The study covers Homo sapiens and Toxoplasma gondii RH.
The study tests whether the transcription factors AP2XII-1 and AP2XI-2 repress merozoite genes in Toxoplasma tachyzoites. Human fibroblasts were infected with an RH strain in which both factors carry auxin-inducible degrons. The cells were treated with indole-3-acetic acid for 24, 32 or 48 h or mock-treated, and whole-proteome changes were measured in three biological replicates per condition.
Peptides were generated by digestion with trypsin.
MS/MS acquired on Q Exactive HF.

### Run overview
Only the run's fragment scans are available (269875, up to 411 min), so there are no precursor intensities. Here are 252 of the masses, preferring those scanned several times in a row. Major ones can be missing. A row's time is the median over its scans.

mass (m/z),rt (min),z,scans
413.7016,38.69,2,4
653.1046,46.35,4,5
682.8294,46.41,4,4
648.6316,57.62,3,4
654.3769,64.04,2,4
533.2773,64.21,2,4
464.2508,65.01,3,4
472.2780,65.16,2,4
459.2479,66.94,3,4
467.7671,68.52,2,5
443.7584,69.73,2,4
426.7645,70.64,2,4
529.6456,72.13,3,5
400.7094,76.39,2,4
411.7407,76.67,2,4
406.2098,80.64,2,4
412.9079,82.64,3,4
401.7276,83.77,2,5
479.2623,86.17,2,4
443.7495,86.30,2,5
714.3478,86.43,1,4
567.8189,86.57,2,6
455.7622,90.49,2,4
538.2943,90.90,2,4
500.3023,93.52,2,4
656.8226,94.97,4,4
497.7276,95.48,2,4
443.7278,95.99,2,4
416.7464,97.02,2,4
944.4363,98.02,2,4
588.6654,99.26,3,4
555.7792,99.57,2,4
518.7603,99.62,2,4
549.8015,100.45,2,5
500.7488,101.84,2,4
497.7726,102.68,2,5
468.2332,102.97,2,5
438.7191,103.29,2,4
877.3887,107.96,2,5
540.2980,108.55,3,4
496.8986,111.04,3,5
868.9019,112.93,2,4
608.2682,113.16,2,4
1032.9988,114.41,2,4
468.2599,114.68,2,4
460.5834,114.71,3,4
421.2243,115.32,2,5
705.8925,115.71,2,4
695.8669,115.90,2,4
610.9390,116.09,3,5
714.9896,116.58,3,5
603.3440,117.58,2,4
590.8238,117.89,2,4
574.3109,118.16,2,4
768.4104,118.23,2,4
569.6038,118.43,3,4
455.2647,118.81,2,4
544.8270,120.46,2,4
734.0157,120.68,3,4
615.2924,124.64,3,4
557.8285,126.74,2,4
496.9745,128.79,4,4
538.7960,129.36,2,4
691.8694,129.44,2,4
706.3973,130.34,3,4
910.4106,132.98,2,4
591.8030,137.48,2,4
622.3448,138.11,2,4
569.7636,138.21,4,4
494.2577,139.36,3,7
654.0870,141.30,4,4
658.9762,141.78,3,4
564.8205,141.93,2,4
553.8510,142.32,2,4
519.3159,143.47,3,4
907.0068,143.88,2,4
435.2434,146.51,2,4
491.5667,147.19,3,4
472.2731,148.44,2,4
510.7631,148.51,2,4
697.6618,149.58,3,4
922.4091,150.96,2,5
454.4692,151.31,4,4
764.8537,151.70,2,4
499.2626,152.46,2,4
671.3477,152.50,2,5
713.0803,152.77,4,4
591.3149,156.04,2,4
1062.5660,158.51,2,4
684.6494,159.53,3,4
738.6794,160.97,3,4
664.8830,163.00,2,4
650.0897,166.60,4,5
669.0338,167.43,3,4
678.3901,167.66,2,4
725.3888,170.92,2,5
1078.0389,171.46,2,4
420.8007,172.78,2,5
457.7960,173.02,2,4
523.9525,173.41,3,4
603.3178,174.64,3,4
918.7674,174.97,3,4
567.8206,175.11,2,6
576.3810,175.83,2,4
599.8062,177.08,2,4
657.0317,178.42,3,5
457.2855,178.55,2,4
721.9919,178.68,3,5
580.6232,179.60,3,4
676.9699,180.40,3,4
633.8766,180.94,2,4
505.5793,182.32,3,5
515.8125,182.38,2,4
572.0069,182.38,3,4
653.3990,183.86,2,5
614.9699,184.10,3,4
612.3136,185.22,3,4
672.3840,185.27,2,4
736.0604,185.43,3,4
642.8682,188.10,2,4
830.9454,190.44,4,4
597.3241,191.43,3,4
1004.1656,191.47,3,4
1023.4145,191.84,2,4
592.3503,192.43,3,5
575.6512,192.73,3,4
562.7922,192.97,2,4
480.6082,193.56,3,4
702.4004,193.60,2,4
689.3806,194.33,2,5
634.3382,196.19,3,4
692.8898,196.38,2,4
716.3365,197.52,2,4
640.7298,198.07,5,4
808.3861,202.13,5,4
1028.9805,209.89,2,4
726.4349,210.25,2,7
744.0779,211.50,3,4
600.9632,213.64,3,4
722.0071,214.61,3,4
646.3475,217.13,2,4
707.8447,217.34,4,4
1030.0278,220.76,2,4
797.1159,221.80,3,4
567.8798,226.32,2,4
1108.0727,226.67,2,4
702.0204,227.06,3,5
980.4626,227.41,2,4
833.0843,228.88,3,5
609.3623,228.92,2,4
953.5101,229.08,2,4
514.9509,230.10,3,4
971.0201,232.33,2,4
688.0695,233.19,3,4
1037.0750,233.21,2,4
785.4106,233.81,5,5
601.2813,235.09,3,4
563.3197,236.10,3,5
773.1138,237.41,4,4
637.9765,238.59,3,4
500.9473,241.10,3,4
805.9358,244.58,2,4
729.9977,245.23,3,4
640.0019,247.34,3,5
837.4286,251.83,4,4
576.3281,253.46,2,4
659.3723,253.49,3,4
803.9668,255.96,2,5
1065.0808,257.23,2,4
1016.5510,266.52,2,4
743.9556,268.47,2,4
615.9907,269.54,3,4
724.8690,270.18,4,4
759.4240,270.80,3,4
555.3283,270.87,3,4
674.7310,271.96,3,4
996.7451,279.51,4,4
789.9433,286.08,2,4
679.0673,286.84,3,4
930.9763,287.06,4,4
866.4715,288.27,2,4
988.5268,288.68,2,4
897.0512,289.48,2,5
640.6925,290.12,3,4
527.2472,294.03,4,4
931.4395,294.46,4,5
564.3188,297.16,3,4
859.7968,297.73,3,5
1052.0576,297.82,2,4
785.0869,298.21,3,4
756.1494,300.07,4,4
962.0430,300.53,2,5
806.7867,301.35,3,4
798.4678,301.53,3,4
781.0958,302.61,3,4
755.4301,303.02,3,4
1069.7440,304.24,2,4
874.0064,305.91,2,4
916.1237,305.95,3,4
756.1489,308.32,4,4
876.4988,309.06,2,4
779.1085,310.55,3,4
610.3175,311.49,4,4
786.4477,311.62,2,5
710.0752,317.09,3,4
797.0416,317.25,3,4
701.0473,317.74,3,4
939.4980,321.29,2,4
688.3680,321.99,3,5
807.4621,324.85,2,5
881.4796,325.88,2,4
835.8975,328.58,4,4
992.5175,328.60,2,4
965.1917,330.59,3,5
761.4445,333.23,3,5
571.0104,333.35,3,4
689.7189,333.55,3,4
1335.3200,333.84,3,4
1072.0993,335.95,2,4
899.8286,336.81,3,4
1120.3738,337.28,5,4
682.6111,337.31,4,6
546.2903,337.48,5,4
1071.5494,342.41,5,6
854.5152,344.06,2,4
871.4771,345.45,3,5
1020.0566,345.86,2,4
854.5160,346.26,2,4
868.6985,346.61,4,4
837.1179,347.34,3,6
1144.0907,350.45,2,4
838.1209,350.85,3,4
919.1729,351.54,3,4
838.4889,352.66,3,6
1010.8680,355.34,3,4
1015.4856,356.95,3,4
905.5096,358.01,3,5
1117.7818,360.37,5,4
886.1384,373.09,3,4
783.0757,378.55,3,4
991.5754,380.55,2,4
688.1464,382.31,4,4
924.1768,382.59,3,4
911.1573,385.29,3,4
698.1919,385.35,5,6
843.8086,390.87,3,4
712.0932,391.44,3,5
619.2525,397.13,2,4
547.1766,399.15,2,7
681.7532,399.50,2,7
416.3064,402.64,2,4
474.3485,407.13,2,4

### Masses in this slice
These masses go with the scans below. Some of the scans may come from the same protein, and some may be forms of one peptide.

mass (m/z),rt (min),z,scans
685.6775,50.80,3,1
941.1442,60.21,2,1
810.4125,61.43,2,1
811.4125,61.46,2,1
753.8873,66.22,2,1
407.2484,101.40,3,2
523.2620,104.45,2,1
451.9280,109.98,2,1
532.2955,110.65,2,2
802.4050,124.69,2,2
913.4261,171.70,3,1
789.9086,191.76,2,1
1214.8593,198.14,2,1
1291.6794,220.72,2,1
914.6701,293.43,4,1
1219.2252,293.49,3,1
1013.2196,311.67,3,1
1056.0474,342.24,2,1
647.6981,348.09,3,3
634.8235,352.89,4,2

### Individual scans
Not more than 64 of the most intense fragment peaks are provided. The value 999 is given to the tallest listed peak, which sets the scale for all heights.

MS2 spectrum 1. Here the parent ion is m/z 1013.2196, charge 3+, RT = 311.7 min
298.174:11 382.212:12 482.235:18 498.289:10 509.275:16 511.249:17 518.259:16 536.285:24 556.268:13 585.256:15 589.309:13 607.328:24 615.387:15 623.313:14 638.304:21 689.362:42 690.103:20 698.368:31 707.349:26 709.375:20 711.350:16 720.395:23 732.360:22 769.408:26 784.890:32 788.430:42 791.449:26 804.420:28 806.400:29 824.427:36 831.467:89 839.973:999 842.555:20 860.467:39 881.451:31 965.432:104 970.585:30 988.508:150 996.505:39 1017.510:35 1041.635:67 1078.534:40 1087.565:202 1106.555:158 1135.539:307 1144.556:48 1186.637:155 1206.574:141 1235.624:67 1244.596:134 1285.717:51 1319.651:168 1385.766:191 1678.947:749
Peptide call: SVGAGGAPGAVGPGAPGVPPVTNEAELLEVLVR
Estimated confidence: 0.90
From: Uncharacterized protein (TGVEG_255880, B6KAR2, Toxoplasma gondii)
What each peak is:
PGAVG internal	382.212
b7-H2O	482.235
PPVTN internal	509.275
y5	615.387
b10-H2O	707.349
y14 2+	791.449
b11	824.427
y15-NH3 2+	831.467
y15 2+	839.973
b12	881.451
y8	970.585
b14-H2O	1017.510
y9	1041.635
b15	1106.555
y12	1385.766
y15	1678.947
Looks chimeric with: TPVLSAEASTGETPNLGEVVVAEVGWDALK/3 at m/z 1013.86, with b3 298.174, y6 689.362, b8 769.408, y7 788.430, y9 988.508, b13 1244.596, y12 1285.717

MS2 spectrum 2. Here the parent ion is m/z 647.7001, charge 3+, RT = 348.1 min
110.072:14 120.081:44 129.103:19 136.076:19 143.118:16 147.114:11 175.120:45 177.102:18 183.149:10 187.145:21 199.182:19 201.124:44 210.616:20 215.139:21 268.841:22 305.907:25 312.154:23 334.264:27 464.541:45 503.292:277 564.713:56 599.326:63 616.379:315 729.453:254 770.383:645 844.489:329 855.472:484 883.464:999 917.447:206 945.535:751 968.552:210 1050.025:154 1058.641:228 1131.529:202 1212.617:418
Peptide call: GLRDEAAGLLTDLLSLQR
Estimated confidence: 0.90
From: Apoptosis antagonizing transcription factor (TGRH88_051860, A0A7J6JXF1, Toxoplasma gondii)
What each peak is:
a2	143.118
y1	175.120
LT-CO internal	187.145
LS internal	201.124
LT internal	215.139
y4	503.292
y5	616.379
y6	729.453
b8	770.383
y7	844.489
a9	855.472
b9	883.464
y8	945.535
y9	1058.641
b12	1212.617

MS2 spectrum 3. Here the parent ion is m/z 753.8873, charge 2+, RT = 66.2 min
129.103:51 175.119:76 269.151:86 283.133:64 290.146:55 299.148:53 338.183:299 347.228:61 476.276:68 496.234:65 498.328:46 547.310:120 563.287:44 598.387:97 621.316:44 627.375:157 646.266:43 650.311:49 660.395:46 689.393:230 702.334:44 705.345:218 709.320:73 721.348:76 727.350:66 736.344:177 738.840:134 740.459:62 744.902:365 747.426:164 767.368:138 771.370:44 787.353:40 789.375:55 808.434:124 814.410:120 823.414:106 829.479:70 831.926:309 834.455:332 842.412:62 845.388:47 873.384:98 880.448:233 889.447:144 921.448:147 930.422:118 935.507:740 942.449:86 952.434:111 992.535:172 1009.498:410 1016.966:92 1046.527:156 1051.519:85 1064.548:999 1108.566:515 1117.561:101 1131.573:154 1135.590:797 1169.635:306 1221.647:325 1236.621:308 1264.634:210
Peptide call: VGNTAETSSLAESLK
Estimated confidence: 0.99
From: Apoptosis antagonizing transcription factor (TGRH88_051860, A0A7J6JXF1, Toxoplasma gondii)
What each peak is:
a2	129.103
y3	347.228
y4	476.276
y5	547.310
y6	660.395
y7	747.426
y8	834.455
y9	935.507
b10-H2O	942.449
y10-H2O	1046.527
y10	1064.548
y11-H2O	1117.561
y11	1135.590
y12	1236.621

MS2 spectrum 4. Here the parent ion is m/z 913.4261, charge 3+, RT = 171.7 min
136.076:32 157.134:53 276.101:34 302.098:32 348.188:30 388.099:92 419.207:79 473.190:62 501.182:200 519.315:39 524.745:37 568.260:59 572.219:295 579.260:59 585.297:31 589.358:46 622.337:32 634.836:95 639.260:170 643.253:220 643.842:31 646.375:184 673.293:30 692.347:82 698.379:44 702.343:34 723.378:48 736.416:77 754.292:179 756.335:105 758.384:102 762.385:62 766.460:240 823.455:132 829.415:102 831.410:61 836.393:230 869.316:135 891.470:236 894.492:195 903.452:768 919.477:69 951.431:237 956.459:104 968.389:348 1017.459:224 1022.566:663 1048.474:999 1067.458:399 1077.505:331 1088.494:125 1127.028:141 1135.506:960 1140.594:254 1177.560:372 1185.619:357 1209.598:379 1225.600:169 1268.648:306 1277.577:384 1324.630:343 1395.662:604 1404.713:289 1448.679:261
Peptide call: ALGEDVDQEEEKADGEEASFTDILK
Estimated confidence: 0.90
From: Apoptosis antagonizing transcription factor (TGRH88_051860, A0A7J6JXF1, Toxoplasma gondii)
What each peak is:
a2	157.134
GED internal	302.098
b6	585.297
y5	589.358
y6	736.416
b14-H2O 2+	756.335
y14 2+	762.385
y7	823.455
y8	894.492
y19 2+	1077.505
y20 2+	1127.028
y11	1209.598
y23 2+	1277.577
y12	1324.630
y13	1395.662

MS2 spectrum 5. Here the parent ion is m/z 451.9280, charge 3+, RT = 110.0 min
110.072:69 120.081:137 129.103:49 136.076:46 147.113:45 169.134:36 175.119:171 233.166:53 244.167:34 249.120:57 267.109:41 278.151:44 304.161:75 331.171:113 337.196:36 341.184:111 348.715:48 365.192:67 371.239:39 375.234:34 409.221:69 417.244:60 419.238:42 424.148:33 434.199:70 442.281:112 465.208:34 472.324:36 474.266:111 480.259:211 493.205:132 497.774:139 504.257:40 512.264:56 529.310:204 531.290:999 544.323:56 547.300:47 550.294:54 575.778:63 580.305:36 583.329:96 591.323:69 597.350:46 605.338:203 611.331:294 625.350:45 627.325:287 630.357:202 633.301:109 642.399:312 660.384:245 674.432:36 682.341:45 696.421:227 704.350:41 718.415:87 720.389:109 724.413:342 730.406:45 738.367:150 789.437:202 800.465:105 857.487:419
Peptide call: VFLHGGLVGGLER
Estimated confidence: 0.99
From: Uncharacterized protein (TGVEG_255880, B6KAR2, Toxoplasma gondii)
What each peak is:
imm. H	110.072
imm. F	120.081
y1	175.119
y2	304.161
LHGG internal	365.192
y3	417.244
y4	474.266
y10 2+	497.774
y5	531.290
b6	611.331
y6	630.357
a7	696.421
b7	724.413
y8	800.465
y9	857.487

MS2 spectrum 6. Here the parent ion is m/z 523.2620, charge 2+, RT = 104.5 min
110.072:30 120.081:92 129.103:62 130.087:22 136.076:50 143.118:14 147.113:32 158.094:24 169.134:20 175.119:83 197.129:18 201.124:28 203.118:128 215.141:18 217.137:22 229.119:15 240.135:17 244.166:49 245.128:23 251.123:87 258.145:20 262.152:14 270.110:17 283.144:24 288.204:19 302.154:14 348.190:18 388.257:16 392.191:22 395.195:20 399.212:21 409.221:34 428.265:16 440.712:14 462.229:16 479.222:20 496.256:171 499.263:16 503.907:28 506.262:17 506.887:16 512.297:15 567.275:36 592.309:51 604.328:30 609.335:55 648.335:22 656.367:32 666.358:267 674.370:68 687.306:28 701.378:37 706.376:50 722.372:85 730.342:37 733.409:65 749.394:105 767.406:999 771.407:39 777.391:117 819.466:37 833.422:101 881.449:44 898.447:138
Peptide call: FMTGISFSR
Estimated confidence: 0.99
From: Fusaric acid resistance-like protein (BN1205_032610, V4Z9B7, Toxoplasma gondii)
What each peak is:
imm. F	120.081
y1-NH3	158.094
y1	175.119
IS internal	201.124
GIS-H2O internal	240.135
y2-NH3	245.128
a2	251.123
GIS internal	258.145
y2	262.152
ISF internal	348.190
y3-NH3	392.191
y3	409.221
y4-NH3	479.222
y4	496.256
y5-NH3	592.309
y5	609.335
y6	666.358
y7-H2O	749.394
y7	767.406
y8	898.447

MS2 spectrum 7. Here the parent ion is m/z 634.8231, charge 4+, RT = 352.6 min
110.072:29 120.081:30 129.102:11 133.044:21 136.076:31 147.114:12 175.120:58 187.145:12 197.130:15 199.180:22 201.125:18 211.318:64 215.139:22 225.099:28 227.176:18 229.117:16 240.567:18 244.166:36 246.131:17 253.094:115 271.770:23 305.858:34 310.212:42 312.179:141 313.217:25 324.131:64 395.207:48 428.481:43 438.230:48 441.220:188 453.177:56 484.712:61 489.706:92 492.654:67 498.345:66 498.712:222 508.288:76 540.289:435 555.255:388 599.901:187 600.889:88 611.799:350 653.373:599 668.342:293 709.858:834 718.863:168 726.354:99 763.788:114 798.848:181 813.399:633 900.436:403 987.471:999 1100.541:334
Peptide call: DHAETAFSHLLLTLSSC(+57.02)LVEHR
Estimated confidence: 0.99
From: Fusaric acid resistance-like protein (BN1205_032610, V4Z9B7, Toxoplasma gondii)
What each peak is:
imm. H	110.072
imm. F	120.081
imm. C(cam)	133.044
y1	175.120
LT-CO internal	187.145
LT-H2O internal	197.130
LL-CO internal	199.180
LS internal	201.125
LT internal	215.139
a2	225.099
LL internal	227.176
VE internal	229.117
b2	253.094
y2	312.179
b3	324.131
y3	441.220
b4	453.177
b9-H2O 2+	489.706
b9 2+	498.712
y4	540.289
b10 2+	555.255
b11 2+	611.799
y5	653.373
b12 2+	668.342
b13-H2O 2+	709.858
b13 2+	718.863
y6	813.399
y7	900.436
y8	987.471
y9	1100.541

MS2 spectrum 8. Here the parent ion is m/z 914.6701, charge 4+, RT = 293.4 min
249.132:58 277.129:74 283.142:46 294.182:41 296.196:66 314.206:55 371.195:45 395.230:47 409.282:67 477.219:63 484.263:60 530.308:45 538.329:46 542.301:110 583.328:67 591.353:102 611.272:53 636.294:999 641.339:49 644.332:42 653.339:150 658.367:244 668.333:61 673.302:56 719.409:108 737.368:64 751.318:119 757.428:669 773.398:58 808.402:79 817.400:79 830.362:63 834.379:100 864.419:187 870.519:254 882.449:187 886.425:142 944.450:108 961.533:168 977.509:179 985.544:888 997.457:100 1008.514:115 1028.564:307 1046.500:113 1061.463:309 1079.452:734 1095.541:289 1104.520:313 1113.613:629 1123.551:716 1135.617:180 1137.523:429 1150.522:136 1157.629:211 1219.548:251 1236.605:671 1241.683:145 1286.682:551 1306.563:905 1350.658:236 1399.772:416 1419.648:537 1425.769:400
Peptide call: EALKDEYDDLSDLTAAQQETLSDW(+31.99)ESQFTFK
Estimated confidence: 0.40
From: Membrane-associated progesterone receptor component 1 (PGRMC1, O00264, Homo sapiens), if the peptide is right
What each peak is:
y2	294.182
y3	395.230
y4	542.301
y5-NH3	653.339
b6-H2O	668.333
y7	886.425
b9	1079.452
y8	1104.520
y9	1219.548
y10	1306.563
y11	1419.648

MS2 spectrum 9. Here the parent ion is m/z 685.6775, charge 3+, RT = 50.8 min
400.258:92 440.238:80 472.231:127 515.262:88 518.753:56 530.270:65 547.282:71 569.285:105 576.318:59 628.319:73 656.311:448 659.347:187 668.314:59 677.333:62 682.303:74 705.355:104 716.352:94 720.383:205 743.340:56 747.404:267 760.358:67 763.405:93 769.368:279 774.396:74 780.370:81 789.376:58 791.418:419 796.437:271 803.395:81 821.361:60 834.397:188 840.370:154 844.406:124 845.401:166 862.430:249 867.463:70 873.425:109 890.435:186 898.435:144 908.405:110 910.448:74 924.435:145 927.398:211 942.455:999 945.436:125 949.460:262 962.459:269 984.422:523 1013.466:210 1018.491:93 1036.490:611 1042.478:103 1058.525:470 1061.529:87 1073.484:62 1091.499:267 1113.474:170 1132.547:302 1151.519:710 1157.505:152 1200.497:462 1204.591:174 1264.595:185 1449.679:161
Peptide call: HVIQQGGALDSSDSLDREK
Estimated confidence: 0.99
From: Apoptosis antagonizing transcription factor (TGRH88_051860, A0A7J6JXF1, Toxoplasma gondii)
What each peak is:
y9 2+	518.753
y4	547.282
y12 2+	668.314
y14-H2O 2+	716.352
b7	720.383
y6	747.404
b8-NH3	774.396
y15-H2O 2+	780.370
y15 2+	789.376
b8	791.418
y7-H2O	844.406
y7-NH3	845.401
y7	862.430
b17 2+	890.435
y8	949.460
y9-H2O	1018.491
y9	1036.490
y10	1151.519
y11	1264.595
y14	1449.679

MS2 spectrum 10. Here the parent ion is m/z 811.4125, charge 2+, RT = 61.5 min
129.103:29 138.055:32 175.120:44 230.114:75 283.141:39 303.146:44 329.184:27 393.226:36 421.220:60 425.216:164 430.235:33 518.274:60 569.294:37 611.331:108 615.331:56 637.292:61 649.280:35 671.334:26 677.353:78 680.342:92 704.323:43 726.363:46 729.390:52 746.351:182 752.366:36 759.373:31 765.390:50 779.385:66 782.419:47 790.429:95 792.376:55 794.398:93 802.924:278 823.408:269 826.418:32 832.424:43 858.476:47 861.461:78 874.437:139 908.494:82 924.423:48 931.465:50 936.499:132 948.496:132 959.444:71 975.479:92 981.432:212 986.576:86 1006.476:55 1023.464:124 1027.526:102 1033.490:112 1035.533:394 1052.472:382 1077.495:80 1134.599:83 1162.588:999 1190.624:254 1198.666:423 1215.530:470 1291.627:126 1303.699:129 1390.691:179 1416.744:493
Peptide call: TQVEPELPDAVHER as its M+2 isotope
Estimated confidence: 0.99
From: Fusaric acid resistance-like protein (BN1205_032610, V4Z9B7, Toxoplasma gondii)
What each peak is:
y1	175.120
b2	230.114
b3	329.184
y5	611.331
y6	726.363
b7-H2O	779.385
y7	823.408
y8	936.499
y10	1162.588
y11	1291.627
y12	1390.691

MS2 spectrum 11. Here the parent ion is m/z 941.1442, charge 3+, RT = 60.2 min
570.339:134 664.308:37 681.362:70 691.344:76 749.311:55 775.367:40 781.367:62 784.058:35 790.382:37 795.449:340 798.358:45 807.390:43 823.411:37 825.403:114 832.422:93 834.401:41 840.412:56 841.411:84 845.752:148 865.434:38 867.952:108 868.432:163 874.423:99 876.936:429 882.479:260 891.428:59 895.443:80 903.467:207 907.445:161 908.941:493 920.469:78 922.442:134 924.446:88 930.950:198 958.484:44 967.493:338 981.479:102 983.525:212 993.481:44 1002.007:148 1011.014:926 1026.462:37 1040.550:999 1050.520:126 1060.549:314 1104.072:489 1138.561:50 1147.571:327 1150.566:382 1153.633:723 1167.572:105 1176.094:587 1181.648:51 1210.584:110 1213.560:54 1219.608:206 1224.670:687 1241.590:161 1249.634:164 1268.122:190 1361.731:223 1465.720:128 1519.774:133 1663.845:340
Peptide call: VGAGPSGSSVSGAAAGSGTHALGTSPQPLAGGR as its M+2 isotope
Estimated confidence: 0.99
From: Uncharacterized protein (TGVEG_255880, B6KAR2, Toxoplasma gondii)
What each peak is:
y6	570.339
y14 2+	681.362
y8	795.449
b20 2+	798.358
y18-H2O 2+	823.411
y18 2+	832.422
y19 2+	867.952
b11-H2O	868.432
y9	882.479
y20 2+	903.467
y32 3+	907.445
y22-H2O 2+	958.484
y22 2+	967.493
y10	983.525
y23-H2O 2+	1002.007
y23 2+	1011.014
y11	1040.550
y24 2+	1060.549
y25 2+	1104.072
b15-H2O	1138.561
y26 2+	1147.571
y12	1153.633
y27-NH3 2+	1167.572
y27 2+	1176.094
y28-H2O 2+	1210.584
b16	1213.560
y28 2+	1219.608
y13	1224.670
y29 2+	1268.122
y14	1361.731
y16	1519.774
y18	1663.845

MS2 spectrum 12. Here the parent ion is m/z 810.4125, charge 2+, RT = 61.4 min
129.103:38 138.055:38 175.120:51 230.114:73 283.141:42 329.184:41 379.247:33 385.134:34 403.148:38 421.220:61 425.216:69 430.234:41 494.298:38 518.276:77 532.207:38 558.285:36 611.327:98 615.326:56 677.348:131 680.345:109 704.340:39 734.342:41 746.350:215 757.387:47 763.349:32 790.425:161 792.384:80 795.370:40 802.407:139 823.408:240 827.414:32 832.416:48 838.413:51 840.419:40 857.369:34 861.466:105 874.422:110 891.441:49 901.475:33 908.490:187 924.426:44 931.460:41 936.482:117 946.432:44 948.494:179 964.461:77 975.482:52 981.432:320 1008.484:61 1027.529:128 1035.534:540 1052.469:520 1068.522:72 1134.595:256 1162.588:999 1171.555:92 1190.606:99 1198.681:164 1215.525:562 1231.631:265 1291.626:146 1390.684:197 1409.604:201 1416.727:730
Peptide call: TQVEPELPDAVHER
Estimated confidence: 0.90
From: Fusaric acid resistance-like protein (BN1205_032610, V4Z9B7, Toxoplasma gondii)
What each peak is:
y1	175.120
b2	230.114
b3	329.184
y5	611.327
y7	823.408
y10	1162.588
y11	1291.626

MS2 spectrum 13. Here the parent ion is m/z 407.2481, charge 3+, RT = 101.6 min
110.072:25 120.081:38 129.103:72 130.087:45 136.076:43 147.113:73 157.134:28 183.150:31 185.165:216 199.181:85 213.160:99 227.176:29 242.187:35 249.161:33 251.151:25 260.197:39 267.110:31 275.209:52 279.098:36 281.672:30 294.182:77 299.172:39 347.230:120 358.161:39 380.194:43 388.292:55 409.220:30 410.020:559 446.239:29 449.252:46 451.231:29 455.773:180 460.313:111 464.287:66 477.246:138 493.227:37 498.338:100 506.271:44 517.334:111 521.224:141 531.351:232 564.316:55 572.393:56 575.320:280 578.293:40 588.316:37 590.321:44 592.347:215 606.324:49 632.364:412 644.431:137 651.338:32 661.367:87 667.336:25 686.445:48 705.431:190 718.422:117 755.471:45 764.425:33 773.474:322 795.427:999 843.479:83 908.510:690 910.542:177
Peptide call: VLVLYDEIKK
Estimated confidence: 0.65
Other candidates: VLVLYDELKK 0.35
Leucine and isoleucine cannot be told apart here.
From: ADP/ATP translocase 2 (SLC25A5, P05141, Homo sapiens) (or a close relative)
What each peak is (best match):
y1-H2O	129.103
y1-NH3	130.087
imm. Y	136.076
y1	147.113
a2	185.165
b2	213.160
y2	275.209
DEI internal	358.161
y3	388.292
y4	517.334
LYDE internal	521.224
y5	632.364
y6	795.427
y7	908.510

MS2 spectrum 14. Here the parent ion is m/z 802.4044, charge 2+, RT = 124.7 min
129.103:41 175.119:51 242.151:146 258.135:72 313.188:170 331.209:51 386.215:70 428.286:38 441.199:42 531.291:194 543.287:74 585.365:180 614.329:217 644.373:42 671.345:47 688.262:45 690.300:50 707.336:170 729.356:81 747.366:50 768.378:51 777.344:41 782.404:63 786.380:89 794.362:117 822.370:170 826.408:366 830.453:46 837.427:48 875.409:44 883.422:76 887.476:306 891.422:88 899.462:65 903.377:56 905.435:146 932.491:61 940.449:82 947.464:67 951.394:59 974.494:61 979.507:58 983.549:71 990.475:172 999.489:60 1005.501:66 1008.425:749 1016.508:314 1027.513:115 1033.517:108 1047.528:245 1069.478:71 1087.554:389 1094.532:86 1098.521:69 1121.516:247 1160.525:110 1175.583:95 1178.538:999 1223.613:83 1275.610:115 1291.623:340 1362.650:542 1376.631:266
Peptide call: IIC(+57.02)EAEGWLPGTTR as its M+1 isotope
Estimated confidence: 0.90
What each peak is:
y1	175.119
y5	531.291
y6	644.373
y7	830.453
y8	887.476
y9-NH3	999.489
y10	1087.554
y12	1376.631

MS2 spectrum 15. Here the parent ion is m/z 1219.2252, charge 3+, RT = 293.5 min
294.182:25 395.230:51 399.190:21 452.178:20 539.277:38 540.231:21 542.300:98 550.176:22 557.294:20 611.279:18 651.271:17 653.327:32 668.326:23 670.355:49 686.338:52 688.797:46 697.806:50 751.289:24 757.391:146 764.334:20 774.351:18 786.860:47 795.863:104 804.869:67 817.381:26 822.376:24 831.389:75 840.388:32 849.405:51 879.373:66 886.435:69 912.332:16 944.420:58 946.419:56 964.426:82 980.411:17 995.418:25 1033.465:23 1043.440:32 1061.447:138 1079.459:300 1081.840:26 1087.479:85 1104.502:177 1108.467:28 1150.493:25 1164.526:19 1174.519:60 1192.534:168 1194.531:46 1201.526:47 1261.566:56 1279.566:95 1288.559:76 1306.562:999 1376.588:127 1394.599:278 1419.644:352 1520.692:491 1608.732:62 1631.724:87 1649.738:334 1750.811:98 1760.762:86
Peptide call: EALKDEYDDLSDLTAAQQETLSDW(+31.99)ESQFTFK
Estimated confidence: 0.90
From: Membrane-associated progesterone receptor component 1 (PGRMC1, O00264, Homo sapiens)
What each peak is:
y2	294.182
y3	395.230
b9 2+	540.231
y4	542.300
SDW(+31.99)E internal	550.176
b5	557.294
y5-NH3	653.327
b6-H2O	668.326
y5	670.355
b6	686.338
b12-H2O 2+	688.797
b12 2+	697.806
y6	757.391
b14-H2O 2+	795.863
b14 2+	804.869
b7-H2O	831.389
b15 2+	840.388
b7	849.405
y7	886.435
y15-H2O 2+	944.420
b8-H2O	946.419
b8	964.426
b9-H2O	1061.447
b9	1079.459
y8-NH3	1087.479
y8	1104.502
b10-H2O	1174.519
b10	1192.534
y9-H2O	1201.526
b11-H2O	1261.566
b11	1279.566
y10-H2O	1288.559
y10	1306.562
b12-H2O	1376.588
b12	1394.599
y11	1419.644
y12	1520.692
b14	1608.732
y13-H2O	1631.724
y13	1649.738
b16	1750.811
y14-NH3	1760.762

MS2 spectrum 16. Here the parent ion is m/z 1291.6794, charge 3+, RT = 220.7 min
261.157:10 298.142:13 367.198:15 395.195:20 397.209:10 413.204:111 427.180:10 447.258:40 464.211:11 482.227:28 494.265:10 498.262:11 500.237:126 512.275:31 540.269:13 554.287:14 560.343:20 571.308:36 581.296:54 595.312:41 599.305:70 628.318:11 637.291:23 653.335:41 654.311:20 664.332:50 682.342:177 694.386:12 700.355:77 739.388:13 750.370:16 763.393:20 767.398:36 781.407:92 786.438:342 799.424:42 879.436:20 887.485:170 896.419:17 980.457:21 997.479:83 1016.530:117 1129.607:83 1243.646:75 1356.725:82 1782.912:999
Peptide call: unidentified

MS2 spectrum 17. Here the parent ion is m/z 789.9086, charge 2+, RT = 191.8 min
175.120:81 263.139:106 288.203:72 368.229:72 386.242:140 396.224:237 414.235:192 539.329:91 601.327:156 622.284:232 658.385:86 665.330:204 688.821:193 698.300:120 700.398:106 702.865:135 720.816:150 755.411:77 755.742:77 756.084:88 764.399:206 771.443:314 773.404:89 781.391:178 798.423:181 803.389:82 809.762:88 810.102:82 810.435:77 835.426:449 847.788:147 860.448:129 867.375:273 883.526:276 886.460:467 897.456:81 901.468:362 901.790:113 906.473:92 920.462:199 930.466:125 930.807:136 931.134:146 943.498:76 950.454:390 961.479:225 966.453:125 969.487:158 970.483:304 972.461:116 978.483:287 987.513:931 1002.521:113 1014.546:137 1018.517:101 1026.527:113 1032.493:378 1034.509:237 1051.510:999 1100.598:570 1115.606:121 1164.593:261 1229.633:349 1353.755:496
Peptide call: ALTELTDAVTM(+15.99)ELR
Estimated confidence: 0.99
From: Fusaric acid resistance-like protein (BN1205_032610, V4Z9B7, Toxoplasma gondii)
What each peak is:
y1	175.120
y2	288.203
y5-CH4SO	601.327
y5	665.330
y6-CH4SO	700.398
y6	764.399
precursor-NH3 2+	781.391
y7	835.426
y8-CH4SO	886.460
y8	950.454
y9-CH4SO	987.513
y9	1051.510
y10-CH4SO	1100.598
y10	1164.593
y11-CH4SO	1229.633

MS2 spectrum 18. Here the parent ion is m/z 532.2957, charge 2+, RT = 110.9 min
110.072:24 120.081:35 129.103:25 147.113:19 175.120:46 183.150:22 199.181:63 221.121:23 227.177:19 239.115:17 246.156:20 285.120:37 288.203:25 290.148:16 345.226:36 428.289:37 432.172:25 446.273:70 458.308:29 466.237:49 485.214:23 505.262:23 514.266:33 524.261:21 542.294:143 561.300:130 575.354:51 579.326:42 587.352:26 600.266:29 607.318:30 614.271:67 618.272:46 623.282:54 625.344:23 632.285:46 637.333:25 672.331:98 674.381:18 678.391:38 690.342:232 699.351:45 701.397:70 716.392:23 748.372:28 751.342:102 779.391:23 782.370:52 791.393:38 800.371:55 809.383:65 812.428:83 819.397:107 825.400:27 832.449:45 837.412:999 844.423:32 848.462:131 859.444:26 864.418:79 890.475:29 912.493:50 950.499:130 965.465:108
Peptide call: LLFEDSIAR
Estimated confidence: 0.99
From: Fusaric acid resistance-like protein (BN1205_032610, V4Z9B7, Toxoplasma gondii)
What each peak is:
imm. F	120.081
y1	175.120
a2	199.181
b2	227.177
y2	246.156
y4	446.273
y5	561.300
y6-H2O	672.331
y6	690.342
y7-H2O	819.397
y7	837.412
y8	950.499

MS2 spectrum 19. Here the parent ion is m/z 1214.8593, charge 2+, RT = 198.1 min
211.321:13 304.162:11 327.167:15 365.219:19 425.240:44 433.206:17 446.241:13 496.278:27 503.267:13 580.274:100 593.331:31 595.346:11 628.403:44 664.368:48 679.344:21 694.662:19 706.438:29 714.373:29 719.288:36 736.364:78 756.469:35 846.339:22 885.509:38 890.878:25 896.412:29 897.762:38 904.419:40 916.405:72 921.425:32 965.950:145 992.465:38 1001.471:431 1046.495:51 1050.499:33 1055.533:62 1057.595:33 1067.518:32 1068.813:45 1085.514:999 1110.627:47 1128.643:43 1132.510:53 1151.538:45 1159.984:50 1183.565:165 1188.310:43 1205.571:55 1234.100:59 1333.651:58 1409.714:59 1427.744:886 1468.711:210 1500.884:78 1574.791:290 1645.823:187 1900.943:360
Peptide call: unknown

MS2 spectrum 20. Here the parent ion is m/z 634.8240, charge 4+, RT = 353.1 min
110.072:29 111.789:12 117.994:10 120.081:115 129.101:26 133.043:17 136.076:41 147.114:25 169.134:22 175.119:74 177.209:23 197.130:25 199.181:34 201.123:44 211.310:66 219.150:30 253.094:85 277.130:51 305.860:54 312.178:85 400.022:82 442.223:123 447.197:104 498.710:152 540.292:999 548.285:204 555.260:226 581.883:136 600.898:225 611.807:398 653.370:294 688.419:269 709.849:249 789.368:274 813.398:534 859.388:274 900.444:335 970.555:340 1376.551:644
Same precursor as scan 7. The peaks in common include that scan's b10 2+, b11 2+, y1, y2, y4, y5, y6 and y7.
Peptide call: DHAETAFSHLLLTLSSC(+57.02)LVEHR
Estimated confidence: 0.90
From: Fusaric acid resistance-like protein (BN1205_032610, V4Z9B7, Toxoplasma gondii)
What each peak is:
imm. H	110.072
imm. F	120.081
imm. C(cam)	133.043
y1	175.119
LS internal	201.123
b2	253.094
y2	312.178
b9 2+	498.710
y4	540.292
b10 2+	555.260
b11 2+	611.807
y5	653.370
b13-H2O 2+	709.849
y6	813.398
y7	900.444

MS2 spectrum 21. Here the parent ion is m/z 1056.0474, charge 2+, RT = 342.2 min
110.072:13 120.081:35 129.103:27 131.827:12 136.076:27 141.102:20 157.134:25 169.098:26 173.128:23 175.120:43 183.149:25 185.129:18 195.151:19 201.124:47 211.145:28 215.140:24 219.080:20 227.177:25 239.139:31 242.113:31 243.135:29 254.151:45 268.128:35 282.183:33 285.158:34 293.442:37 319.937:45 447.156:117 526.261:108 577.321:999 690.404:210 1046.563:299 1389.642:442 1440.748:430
Peptide call: no confident match

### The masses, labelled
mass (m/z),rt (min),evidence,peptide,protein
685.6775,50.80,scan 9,HVIQQGGALDSSDSLDREK,Apoptosis antagonizing transcription factor (A0A7J6JXF1)
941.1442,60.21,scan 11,VGAGPSGSSVSGAAAGSGTHALGTSPQPLAGGR as its M+2 isotope,Uncharacterized protein (B6KAR2)
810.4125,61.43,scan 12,TQVEPELPDAVHER,Fusaric acid resistance-like protein (V4Z9B7)
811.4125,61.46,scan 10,TQVEPELPDAVHER as its M+2 isotope,Fusaric acid resistance-like protein (V4Z9B7)
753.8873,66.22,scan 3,VGNTAETSSLAESLK,Apoptosis antagonizing transcription factor (A0A7J6JXF1)
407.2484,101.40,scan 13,VLVLYDEIKK (I or L uncertain),SLC25A5 (or a close relative)
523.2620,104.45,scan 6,FMTGISFSR,Fusaric acid resistance-like protein (V4Z9B7)
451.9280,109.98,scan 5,VFLHGGLVGGLER,Uncharacterized protein (B6KAR2)
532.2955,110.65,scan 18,LLFEDSIAR,Fusaric acid resistance-like protein (V4Z9B7)
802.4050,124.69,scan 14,IIC(+57.02)EAEGWLPGTTR as its M+1 isotope,-
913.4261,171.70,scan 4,ALGEDVDQEEEKADGEEASFTDILK,Apoptosis antagonizing transcription factor (A0A7J6JXF1)
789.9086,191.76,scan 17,ALTELTDAVTM(+15.99)ELR,Fusaric acid resistance-like protein (V4Z9B7)
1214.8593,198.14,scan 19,unassigned,-
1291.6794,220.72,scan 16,unassigned,-
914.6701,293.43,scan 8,EALKDEYDDLSDLTAAQQETLSDW(+31.99)ESQFTFK (only a guess),"PGRMC1, if the peptide is right"
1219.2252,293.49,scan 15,EALKDEYDDLSDLTAAQQETLSDW(+31.99)ESQFTFK,PGRMC1
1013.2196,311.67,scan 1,SVGAGGAPGAVGPGAPGVPPVTNEAELLEVLVR,Uncharacterized protein (B6KAR2)
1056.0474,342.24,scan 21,unassigned,-
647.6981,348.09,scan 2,GLRDEAAGLLTDLLSLQR,Apoptosis antagonizing transcription factor (A0A7J6JXF1)
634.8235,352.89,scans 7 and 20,DHAETAFSHLLLTLSSC(+57.02)LVEHR,Fusaric acid resistance-like protein (V4Z9B7)

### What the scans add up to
- Scans 1, 5 and 11: 3 peptides of Uncharacterized protein (TGVEG_255880, B6KAR2, Toxoplasma gondii). These scans cover residues 427-459, 529-541 and 582-614 of its 787 residues.
- Scans 2, 3, 4 and 9: 4 peptides of Apoptosis antagonizing transcription factor (TGRH88_051860, A0A7J6JXF1, Toxoplasma gondii). These scans cover residues 187-219, 408-432 and 448-466 of its 536 residues.
- Scans 6, 7, 10, 12, 17, 18 and 20: 5 peptides of Fusaric acid resistance-like protein (BN1205_032610, V4Z9B7, Toxoplasma gondii). These scans cover residues 1464-1477, 1487-1495, 1498-1511 and 1514-1544 of its 1600 residues.